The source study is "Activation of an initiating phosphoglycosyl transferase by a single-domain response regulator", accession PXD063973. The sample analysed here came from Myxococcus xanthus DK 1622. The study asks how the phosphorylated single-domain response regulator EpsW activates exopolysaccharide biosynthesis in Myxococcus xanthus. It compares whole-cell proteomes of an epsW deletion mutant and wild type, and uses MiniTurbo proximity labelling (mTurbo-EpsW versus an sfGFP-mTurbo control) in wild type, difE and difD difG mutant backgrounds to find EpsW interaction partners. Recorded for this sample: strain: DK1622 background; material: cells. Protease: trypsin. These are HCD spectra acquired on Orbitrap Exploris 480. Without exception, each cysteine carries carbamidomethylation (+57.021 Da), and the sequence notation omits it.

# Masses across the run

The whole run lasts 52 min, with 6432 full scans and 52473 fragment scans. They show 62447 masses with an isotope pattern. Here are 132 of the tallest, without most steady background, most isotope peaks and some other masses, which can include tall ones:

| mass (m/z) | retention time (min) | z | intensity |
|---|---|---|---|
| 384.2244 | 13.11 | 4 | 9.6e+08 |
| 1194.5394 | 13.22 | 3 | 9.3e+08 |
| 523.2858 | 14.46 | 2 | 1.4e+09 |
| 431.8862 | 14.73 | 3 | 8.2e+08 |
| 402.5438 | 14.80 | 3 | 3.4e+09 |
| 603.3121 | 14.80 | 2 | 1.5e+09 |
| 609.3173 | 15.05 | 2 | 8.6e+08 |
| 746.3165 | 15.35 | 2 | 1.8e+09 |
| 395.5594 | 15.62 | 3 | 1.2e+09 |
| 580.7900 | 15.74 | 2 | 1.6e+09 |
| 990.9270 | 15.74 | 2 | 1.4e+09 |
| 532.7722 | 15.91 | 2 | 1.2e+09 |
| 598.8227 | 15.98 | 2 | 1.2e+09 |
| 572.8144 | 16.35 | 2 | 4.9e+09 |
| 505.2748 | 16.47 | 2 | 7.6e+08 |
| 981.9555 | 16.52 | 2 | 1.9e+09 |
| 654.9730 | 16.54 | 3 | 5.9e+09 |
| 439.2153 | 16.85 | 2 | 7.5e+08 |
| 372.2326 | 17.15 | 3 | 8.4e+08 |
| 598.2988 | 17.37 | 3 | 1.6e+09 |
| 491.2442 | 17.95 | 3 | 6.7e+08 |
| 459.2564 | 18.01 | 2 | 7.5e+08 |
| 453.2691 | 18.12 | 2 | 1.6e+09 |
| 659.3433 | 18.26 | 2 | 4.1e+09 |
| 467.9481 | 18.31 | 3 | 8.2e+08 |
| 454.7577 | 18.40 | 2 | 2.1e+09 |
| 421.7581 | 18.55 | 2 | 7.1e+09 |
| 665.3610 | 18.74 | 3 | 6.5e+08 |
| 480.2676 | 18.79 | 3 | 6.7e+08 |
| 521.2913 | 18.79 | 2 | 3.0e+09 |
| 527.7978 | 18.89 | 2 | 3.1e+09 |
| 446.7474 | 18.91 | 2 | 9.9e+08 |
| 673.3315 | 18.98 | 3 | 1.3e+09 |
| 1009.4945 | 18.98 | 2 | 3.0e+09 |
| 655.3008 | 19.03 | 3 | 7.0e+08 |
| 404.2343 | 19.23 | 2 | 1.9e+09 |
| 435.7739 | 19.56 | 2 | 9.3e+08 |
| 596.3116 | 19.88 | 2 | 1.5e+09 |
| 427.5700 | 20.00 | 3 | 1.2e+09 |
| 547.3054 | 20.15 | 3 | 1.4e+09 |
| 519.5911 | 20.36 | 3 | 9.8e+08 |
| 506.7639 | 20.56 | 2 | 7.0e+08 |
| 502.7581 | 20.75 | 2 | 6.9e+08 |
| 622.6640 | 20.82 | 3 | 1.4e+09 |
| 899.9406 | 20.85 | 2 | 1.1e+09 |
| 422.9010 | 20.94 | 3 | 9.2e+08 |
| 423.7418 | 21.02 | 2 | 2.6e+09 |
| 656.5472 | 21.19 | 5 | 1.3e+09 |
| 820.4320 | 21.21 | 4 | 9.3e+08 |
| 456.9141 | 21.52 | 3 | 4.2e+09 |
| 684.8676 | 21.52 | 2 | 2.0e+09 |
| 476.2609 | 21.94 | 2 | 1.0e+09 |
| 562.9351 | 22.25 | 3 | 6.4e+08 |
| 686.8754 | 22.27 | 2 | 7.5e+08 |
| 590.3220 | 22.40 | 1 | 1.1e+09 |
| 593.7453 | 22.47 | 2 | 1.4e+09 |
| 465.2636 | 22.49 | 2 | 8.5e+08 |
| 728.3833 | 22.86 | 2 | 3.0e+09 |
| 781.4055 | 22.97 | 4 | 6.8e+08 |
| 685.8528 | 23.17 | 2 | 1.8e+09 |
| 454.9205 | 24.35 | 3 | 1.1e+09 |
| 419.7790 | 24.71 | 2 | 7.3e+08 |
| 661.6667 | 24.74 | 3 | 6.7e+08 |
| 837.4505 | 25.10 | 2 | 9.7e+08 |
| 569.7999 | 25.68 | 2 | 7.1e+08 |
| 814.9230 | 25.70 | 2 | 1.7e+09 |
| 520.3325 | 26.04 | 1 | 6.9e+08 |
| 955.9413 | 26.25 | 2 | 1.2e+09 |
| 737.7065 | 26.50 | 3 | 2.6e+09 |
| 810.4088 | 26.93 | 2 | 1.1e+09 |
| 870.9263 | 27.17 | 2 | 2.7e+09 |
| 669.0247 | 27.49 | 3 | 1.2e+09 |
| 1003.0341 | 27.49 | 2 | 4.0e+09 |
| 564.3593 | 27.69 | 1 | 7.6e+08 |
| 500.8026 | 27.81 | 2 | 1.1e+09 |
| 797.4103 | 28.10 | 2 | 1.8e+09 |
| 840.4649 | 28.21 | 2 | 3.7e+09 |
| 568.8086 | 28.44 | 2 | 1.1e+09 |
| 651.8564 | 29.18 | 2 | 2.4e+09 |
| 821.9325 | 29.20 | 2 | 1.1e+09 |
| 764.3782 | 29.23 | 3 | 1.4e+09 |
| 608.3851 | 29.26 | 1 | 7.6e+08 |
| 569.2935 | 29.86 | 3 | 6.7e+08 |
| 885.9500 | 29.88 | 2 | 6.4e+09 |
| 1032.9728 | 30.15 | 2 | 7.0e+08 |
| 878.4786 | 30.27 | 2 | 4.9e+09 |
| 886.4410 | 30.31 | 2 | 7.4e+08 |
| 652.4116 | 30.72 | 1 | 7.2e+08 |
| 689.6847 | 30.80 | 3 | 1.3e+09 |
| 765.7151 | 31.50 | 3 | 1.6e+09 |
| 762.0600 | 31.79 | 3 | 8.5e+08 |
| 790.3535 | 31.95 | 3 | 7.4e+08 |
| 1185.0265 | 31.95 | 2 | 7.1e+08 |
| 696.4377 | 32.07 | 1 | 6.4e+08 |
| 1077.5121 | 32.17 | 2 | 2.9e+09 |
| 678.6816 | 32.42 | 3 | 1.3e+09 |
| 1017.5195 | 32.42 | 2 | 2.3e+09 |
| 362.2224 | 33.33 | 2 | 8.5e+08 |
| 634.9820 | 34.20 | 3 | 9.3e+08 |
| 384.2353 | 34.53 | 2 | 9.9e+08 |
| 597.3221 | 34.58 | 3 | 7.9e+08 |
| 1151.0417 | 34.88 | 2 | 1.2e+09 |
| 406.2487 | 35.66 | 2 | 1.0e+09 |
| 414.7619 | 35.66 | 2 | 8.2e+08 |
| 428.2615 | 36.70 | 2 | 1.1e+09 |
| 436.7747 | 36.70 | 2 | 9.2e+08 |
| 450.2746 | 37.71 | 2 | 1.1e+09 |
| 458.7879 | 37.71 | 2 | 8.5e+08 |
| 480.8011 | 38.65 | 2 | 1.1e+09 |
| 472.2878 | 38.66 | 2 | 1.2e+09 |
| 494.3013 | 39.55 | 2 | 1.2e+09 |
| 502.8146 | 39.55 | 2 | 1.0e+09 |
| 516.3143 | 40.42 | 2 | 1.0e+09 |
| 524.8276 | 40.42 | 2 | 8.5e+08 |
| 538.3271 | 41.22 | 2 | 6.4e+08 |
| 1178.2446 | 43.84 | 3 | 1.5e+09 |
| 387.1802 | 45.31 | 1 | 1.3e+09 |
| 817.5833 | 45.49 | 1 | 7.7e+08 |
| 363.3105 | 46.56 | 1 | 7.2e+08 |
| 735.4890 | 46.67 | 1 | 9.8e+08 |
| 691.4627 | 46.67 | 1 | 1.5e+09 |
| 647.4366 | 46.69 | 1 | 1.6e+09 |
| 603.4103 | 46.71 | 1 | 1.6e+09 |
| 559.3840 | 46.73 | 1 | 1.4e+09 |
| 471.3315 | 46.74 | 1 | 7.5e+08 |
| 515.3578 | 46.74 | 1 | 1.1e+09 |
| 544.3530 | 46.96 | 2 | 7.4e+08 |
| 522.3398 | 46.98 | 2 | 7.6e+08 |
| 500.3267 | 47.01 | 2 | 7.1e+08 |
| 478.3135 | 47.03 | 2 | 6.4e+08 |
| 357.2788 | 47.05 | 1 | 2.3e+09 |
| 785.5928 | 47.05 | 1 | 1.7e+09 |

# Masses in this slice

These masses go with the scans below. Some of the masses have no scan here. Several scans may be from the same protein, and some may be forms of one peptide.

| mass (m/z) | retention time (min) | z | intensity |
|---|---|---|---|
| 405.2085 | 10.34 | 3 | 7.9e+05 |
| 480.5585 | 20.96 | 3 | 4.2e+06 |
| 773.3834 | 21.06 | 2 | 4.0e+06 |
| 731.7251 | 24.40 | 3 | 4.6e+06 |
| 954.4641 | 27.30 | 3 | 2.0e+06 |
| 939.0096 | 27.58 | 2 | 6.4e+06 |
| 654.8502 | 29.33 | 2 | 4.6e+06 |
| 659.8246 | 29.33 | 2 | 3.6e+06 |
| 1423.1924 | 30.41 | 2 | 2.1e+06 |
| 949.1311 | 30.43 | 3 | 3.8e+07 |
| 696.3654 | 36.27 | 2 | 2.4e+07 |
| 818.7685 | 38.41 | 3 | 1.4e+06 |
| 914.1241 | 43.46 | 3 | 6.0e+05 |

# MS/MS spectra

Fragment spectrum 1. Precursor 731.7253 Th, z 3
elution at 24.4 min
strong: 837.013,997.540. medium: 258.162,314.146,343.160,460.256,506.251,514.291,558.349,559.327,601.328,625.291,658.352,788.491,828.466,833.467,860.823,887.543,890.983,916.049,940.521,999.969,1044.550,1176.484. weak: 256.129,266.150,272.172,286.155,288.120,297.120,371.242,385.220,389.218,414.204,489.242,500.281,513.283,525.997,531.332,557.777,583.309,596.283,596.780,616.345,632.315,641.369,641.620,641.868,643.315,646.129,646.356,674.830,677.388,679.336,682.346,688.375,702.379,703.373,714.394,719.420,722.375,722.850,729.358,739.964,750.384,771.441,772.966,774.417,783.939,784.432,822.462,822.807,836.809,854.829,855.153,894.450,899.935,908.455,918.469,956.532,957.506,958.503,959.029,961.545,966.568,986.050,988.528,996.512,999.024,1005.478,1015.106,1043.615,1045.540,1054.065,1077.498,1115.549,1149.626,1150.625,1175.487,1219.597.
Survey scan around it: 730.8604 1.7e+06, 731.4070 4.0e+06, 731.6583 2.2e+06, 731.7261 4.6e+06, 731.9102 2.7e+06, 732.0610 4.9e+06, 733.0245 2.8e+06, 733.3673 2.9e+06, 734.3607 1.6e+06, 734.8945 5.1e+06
Peaks accounted for: 272.172 y2, 371.242 y3, 500.281 y4, 601.328 y5, 658.352 y6, 771.441 y7, 828.466 y8, 957.506 y9, 1044.550 y10, 783.939 y15^2, 833.467 y16^2, 890.983 y17^2, 940.521 y18^2, 997.540 y19^2, 314.146 b3, 1149.626 b11, 583.309 y5-H2O, 988.528 y19-H2O^2, 297.120 b3-NH3, 286.155 a3, 288.120 internal-GTE, 958.503 y9 M+1, 1150.625 b11 M+1
Peptide call: AQNVDVRPLGVSEGLGTEVPR
Certainty: near certain
Alternative assignments: -
Source protein: Membrane protein (MXAN_1549, Q1DC22)

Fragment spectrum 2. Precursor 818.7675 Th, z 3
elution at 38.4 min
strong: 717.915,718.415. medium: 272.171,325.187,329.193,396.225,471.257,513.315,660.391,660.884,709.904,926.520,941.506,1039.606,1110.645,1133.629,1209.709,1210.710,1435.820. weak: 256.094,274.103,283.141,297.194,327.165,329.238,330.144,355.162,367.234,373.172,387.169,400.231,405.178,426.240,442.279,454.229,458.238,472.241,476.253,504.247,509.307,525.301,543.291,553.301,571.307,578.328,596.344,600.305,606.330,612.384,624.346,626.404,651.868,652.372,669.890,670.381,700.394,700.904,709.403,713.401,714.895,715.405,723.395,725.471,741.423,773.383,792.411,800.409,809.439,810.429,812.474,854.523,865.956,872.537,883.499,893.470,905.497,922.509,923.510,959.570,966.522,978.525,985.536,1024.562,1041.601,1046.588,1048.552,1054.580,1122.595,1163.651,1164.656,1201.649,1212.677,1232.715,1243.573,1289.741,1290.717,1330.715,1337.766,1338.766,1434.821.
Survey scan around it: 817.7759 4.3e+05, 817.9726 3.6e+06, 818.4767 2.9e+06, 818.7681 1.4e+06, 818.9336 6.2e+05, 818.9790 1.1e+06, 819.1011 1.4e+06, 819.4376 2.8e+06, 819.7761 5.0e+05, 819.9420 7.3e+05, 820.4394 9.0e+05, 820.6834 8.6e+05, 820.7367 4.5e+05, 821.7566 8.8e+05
Peaks accounted for: 715.405 y6, 941.506 y8, 471.257 y8^2, 1054.580 y9, 1201.649 y10, 1330.715 y11, 274.103 b3, 373.172 b4, 472.241 b5, 571.307 b6, 670.381 b7, 741.423 b8, 923.510 y8-H2O, 256.094 b3-H2O, 355.162 b4-H2O, 454.229 b5-H2O, 553.301 b6-H2O, 652.372 b7-H2O, 723.395 b8-H2O, 978.525 b11-H2O
Peptide call: DASVVVVAGPTQEFLPEELNALR
Certainty: very likely
Alternative assignments: -
Source protein: Membrane protein (MXAN_1549, Q1DC22)

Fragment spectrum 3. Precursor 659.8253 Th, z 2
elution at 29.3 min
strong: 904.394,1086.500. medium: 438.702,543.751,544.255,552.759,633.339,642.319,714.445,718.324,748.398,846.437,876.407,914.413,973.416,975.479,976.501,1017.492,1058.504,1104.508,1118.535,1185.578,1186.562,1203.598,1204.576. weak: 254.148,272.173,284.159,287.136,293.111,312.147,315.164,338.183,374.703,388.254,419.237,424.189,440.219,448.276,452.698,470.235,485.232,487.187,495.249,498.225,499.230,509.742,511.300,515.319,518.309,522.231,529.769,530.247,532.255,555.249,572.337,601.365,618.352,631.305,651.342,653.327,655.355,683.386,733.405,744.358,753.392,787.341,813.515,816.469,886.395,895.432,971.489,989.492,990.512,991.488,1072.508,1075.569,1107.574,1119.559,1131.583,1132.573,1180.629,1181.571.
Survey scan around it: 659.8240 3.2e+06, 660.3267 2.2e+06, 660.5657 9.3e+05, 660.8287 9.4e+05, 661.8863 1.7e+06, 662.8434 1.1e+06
Peaks accounted for: 498.225 b5, 555.249 b6, 718.324 b7, 904.394 b8, 452.698 b8^2, 1017.492 b9, 1104.508 b10, 552.759 b10^2, 1203.598 b11, 284.159 y3-H2O, 886.395 b8-H2O, 1086.500 b10-H2O, 543.751 b10-H2O^2, 1185.578 b11-H2O, 470.235 a5, 544.255 b10-H2O^2 M+1
Peptide call: TASTHGYWLSVP
Certainty: near certain
Alternative assignments: -
Source protein: Iron ABC transporter (MXAN_6081, Q1CZF7)

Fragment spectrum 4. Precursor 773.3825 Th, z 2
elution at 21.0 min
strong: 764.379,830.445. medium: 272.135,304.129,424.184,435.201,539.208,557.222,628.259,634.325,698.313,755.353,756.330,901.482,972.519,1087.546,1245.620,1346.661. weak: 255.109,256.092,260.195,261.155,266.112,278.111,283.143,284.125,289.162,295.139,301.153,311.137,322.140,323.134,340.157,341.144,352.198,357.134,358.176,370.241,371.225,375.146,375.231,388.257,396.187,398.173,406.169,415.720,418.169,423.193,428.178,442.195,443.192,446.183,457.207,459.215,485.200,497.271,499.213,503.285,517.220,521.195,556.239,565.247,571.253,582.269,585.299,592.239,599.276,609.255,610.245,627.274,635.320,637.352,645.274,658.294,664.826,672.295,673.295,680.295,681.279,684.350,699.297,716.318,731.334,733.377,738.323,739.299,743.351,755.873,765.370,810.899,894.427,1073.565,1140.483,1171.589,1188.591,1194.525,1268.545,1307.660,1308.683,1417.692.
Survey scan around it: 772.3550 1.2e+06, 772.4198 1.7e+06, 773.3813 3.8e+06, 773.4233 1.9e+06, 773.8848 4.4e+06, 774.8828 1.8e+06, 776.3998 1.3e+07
Peaks accounted for: 260.195 y2, 388.257 y3, 503.285 y4, 634.325 y5, 733.377 y6, 830.445 y7, 415.720 y7^2, 901.482 y8, 972.519 y9, 1087.546 y10, 1188.591 y11, 1245.620 y12, 1346.661 y13, 1417.692 y14, 301.153 b3, 358.176 b4, 459.215 b5, 645.274 b7, 716.318 b8, 371.225 y3-NH3, 1171.589 y11-NH3, 664.826 y13-H2O^2, 283.143 b3-H2O, 284.125 b3-NH3, 340.157 b4-H2O, 341.144 b4-NH3, 442.195 b5-NH3, 556.239 b6-H2O, 557.222 b6-NH3, 627.274 b7-H2O, 628.259 b7-NH3, 698.313 b8-H2O, 699.297 b8-NH3, 894.427 b10-H2O, 1140.483 b12-H2O, 1268.545 b13-H2O, 764.379 parent-H2O^2, 571.253 internal-PVMDQ
Peptide call: QATGTDAAPVMDQLK
Certainty: near certain
Alternative assignments: -
Source protein: Iron ABC transporter (MXAN_6081, Q1CZF7)

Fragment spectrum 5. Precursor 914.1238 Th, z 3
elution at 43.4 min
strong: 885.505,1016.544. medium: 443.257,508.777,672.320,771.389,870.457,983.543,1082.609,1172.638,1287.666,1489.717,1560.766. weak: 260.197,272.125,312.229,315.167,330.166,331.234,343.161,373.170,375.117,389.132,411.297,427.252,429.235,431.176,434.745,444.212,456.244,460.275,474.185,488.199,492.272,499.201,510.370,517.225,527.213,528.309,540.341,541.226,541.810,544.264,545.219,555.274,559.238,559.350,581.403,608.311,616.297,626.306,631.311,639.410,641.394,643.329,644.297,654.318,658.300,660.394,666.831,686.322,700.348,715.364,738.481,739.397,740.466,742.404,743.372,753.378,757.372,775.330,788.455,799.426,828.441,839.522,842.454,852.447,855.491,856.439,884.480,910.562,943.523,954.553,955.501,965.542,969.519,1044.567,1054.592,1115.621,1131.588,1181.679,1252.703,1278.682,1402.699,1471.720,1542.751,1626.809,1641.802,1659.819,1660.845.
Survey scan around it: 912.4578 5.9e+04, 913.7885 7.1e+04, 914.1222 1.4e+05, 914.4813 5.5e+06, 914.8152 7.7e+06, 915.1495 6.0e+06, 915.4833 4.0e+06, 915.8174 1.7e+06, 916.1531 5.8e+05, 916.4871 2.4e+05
Peaks accounted for: 660.394 y6, 943.523 y9, 1044.567 y10, 1131.588 y11, 1278.682 y12, 1287.666 y24-H2O^2
Peptide call: M[+15.9949]EATVLDSWVLAEFSTPDALVTATR at M+1
Certainty: toss-up
Alternative assignments: -
Source protein: Iron ABC transporter (MXAN_6081, Q1CZF7), if the peptide is right

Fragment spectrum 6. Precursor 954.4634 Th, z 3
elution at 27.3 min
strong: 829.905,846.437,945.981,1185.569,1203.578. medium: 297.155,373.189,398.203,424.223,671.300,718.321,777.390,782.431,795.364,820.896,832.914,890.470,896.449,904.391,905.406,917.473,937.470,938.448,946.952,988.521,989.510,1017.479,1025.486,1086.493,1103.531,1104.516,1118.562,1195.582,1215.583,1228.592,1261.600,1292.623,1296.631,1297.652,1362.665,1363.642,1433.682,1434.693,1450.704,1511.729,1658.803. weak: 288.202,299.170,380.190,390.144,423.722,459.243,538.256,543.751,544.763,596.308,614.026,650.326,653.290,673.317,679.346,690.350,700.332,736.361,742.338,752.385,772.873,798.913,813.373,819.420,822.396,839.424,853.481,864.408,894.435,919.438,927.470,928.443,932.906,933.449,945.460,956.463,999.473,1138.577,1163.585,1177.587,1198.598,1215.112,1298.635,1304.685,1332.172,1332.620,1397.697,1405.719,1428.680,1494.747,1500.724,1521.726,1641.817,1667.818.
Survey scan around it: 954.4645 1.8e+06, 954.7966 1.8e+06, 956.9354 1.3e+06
Compared with scan 3, this peptide measures about 1542.73 Da heavier. The peaks in common include scan 3's b7, b8, b9, b10 and b11.
Peaks accounted for: 650.326 y5, 846.437 y7, 423.722 y7^2, 917.473 y8, 459.243 y8^2, 988.521 y9, 1103.531 y10, 1261.600 y12, 1362.665 y13, 1433.682 y14, 1658.803 y16, 829.905 y16^2, 718.321 b7, 904.391 b8, 1017.479 b9, 1104.516 b10, 1203.578 b11, 1428.680 b13, 853.481 y8-CH4SO, 673.317 y13-NH3^2, 772.873 y15-NH3^2, 1292.623 y24-H2O^2, 999.473 b9-H2O, 1086.493 b10-H2O, 543.751 b10-H2O^2, 1185.569 b11-H2O, 820.896 b16-NH3^2, 928.443 b18-H2O^2, 297.155 internal-PQA, 398.203 internal-PQAT, 700.332 internal-PVM[+15.9949]DQL, 1434.693 y14 M+1
Peptide call: TASTHGYWLSVPQATGTDAAPVM[+15.9949]DQLK
Certainty: near certain
Alternative assignments: -
Source protein: Iron ABC transporter (MXAN_6081, Q1CZF7)

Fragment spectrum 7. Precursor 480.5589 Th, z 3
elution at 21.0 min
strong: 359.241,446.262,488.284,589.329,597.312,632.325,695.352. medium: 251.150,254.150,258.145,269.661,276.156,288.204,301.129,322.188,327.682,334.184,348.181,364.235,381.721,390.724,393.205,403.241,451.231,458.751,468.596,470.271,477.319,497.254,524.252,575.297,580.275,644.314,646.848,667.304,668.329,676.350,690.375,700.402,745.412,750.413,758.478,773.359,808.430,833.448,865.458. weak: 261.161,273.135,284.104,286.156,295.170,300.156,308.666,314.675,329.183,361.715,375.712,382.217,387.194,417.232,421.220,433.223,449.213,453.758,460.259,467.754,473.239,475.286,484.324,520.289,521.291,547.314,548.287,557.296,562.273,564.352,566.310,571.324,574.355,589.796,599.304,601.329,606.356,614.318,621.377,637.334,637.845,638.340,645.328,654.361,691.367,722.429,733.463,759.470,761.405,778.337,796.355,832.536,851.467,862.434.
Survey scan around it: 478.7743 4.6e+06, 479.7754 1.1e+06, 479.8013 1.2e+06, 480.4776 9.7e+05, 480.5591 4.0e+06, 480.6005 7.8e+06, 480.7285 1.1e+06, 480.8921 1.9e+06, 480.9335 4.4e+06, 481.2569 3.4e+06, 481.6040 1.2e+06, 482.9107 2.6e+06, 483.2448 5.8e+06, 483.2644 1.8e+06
Peaks accounted for: 322.188 y2, 451.231 y3, 580.275 y4, 667.304 y5, 796.355 y6, 301.129 b2, 497.254 b4, 644.314 b5, 773.359 b6, 433.223 y3-H2O, 562.273 y4-H2O, 778.337 y6-H2O, 273.135 a2
Peptide call: YHPVFESEEFR
Certainty: very likely
Alternative assignments: -
Source protein: Iron ABC transporter (MXAN_6081, Q1CZF7)

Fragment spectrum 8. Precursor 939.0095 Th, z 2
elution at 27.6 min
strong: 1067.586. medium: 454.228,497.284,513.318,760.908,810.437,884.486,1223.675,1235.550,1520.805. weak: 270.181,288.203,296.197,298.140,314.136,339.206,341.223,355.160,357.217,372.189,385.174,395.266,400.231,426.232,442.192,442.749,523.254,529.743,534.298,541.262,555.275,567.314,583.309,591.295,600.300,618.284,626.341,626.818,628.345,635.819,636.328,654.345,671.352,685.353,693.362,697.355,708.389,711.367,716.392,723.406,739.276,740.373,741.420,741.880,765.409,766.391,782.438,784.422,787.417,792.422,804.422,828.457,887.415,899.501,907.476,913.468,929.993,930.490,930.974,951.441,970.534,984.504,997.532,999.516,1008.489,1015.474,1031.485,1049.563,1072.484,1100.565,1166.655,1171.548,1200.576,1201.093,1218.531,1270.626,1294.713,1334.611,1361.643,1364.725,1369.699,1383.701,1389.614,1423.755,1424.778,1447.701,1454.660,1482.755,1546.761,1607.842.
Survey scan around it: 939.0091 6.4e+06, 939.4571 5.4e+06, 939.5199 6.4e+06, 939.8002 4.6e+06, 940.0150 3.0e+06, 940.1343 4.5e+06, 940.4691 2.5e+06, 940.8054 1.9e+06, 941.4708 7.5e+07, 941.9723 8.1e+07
Peaks accounted for: 513.318 y5, 628.345 y6, 741.420 y7, 828.457 y8, 899.501 y9, 970.534 y10, 1067.586 y11, 534.298 y11^2, 1166.655 y12, 1223.675 y13, 1294.713 y14, 1423.755 y15, 1520.805 y16, 760.908 y16^2, 1607.842 y17, 804.422 y17^2, 270.181 b3, 357.217 b4, 583.309 b6, 654.345 b7, 711.367 b8, 810.437 b9, 1049.563 b12, 723.406 y7-H2O, 339.206 b4-H2O, 636.328 b7-H2O, 693.362 b8-H2O, 792.422 b9-H2O, 782.438 a9, 930.490 parent-NH3^2, 298.140 internal-PEA, 314.136 internal-SPE, 355.160 internal-PEAG, 385.174 internal-SPEA, 454.228 internal-PEAGV, 555.275 internal-PAASID
Peptide call: LGVSPEAGVPAASIDPAAVR
Certainty: near certain
Alternative assignments: -
Source protein: Hydrolase (MXAN_5129, Q1D240)

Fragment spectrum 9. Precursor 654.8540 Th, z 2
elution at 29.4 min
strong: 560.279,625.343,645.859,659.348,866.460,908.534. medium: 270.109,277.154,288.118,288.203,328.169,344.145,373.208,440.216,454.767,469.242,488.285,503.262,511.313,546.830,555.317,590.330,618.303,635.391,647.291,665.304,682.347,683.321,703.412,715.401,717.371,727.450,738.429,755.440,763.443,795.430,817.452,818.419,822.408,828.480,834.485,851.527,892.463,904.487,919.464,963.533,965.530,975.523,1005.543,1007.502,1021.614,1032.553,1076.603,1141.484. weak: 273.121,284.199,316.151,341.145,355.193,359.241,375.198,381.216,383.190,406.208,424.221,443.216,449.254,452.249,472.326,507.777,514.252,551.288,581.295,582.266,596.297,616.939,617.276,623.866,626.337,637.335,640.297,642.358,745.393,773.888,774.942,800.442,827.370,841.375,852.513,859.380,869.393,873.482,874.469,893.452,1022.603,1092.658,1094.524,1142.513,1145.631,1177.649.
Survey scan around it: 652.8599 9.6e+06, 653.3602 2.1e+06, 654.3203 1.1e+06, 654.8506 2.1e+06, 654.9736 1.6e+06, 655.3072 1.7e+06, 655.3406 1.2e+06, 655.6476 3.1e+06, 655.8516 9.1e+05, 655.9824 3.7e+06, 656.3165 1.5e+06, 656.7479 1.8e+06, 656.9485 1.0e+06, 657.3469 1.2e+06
Peaks accounted for: 375.198 y3, 618.303 y5, 717.371 y6, 818.419 y7, 919.464 y8, 1032.553 y9, 1145.631 y10, 277.154 b2, 507.777 y9-H2O^2
Peptide call: YLLTTVGWEAR
Certainty: very likely
Alternative assignments: -
Source protein: Hydrolase (MXAN_5129, Q1D240)

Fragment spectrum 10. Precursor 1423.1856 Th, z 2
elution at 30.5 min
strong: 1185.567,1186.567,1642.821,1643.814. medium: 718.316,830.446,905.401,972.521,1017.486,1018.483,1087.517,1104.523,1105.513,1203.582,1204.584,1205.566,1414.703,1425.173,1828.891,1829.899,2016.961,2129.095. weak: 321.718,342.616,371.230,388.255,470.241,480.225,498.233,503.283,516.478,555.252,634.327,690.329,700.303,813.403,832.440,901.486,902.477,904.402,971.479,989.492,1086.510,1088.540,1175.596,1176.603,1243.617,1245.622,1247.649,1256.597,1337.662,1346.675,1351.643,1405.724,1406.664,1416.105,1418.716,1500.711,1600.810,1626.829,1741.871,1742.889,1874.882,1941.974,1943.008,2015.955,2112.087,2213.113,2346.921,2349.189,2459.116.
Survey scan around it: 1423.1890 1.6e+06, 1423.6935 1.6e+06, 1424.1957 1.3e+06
Against scan 6, the neutral mass is about 16.01 Da lighter. Shared peaks include that scan's b7, b8, b9, b10 and b11. Shifted by that mass: scan 6's y5 to 634.327, y9 to 972.521, y13 to 1346.675, y16 to 1642.821.
Peaks accounted for: 388.255 y3, 503.283 y4, 634.327 y5, 830.446 y7, 901.486 y8, 972.521 y9, 1245.622 y12, 1346.675 y13, 1642.821 y16, 1741.871 y17, 1828.891 y18, 1941.974 y19, 498.233 b5, 555.252 b6, 718.316 b7, 904.402 b8, 1017.486 b9, 1104.523 b10, 1203.582 b11, 2015.955 b20, 371.230 y3-NH3, 480.225 b5-H2O, 700.303 b7-H2O, 1086.510 b10-H2O, 1185.567 b11-H2O, 470.241 a5, 989.492 a9, 1175.596 a11, 1414.703 parent-NH3^2, 905.401 b8 M+1, 1018.483 b9 M+1, 1087.517 b10-H2O M+1, 1176.603 a11 M+1, 1186.567 b11-H2O M+1, 1204.584 b11 M+1, 1643.814 y16 M+1, 1742.889 y17 M+1, 1829.899 y18 M+1
Peptide call: TASTHGYWLSVPQATGTDAAPVMDQLK
Certainty: very likely
Alternative assignments: -
Source protein: Iron ABC transporter (MXAN_6081, Q1CZF7)

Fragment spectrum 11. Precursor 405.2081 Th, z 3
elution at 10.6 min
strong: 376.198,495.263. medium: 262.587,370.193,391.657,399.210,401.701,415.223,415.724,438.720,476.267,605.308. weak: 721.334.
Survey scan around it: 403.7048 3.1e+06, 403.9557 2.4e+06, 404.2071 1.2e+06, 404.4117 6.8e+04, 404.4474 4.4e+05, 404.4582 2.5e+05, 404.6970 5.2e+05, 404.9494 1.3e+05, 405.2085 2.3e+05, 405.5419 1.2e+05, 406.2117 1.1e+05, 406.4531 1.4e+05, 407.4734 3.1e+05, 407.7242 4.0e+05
Peaks accounted for: 476.267 y4, 605.308 y5, 438.720 y7^2, 495.263 y8^2, 376.198 y9^3, 721.334 b6-NH3, 399.210 parent-H2O^3
Peptide call: SHLRDEAMVR
Certainty: very likely
Alternative assignments: -
Source protein: Hydrolase (MXAN_5129, Q1D240)

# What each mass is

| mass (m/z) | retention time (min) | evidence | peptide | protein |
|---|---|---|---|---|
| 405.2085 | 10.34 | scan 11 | SHLRDEAMVR | Hydrolase (Q1D240) |
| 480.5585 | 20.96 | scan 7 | YHPVFESEEFR | Iron ABC transporter (Q1CZF7) |
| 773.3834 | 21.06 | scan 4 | QATGTDAAPVMDQLK | Iron ABC transporter (Q1CZF7) |
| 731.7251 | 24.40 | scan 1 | AQNVDVRPLGVSEGLGTEVPR | Membrane protein (Q1DC22) |
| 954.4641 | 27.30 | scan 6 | TASTHGYWLSVPQATGTDAAPVM[+15.9949]DQLK | Iron ABC transporter (Q1CZF7) |
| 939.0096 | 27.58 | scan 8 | LGVSPEAGVPAASIDPAAVR | Hydrolase (Q1D240) |
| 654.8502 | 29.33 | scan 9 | YLLTTVGWEAR | Hydrolase (Q1D240) |
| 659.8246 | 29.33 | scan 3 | TASTHGYWLSVP | Iron ABC transporter (Q1CZF7) |
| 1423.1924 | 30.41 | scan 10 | TASTHGYWLSVPQATGTDAAPVMDQLK | Iron ABC transporter (Q1CZF7) |
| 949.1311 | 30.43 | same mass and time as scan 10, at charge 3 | TASTHGYWLSVPQATGTDAAPVMDQLK | Iron ABC transporter (Q1CZF7) |
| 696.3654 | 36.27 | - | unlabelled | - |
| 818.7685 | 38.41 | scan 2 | DASVVVVAGPTQEFLPEELNALR | Membrane protein (Q1DC22) |
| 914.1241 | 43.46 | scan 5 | M[+15.9949]EATVLDSWVLAEFSTPDALVTATR at M+1 (uncertain) | Iron ABC transporter (Q1CZF7), if the peptide is right |

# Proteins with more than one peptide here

- Scans 1 and 2: 2 peptides of Membrane protein (MXAN_1549, Q1DC22). These scans cover residues 338-381 of its 622 residues.
- Scans 3, 4, 6, 7 and 10: 4 peptides of Iron ABC transporter (MXAN_6081, Q1CZF7). These scans cover residues 129-166 of its 181 residues. Scan 5 may belong here too.
- Scans 8, 9 and 11: 3 peptides of Hydrolase (MXAN_5129, Q1D240). These scans cover residues 267-286, 406-415 and 587-597 of its 662 residues.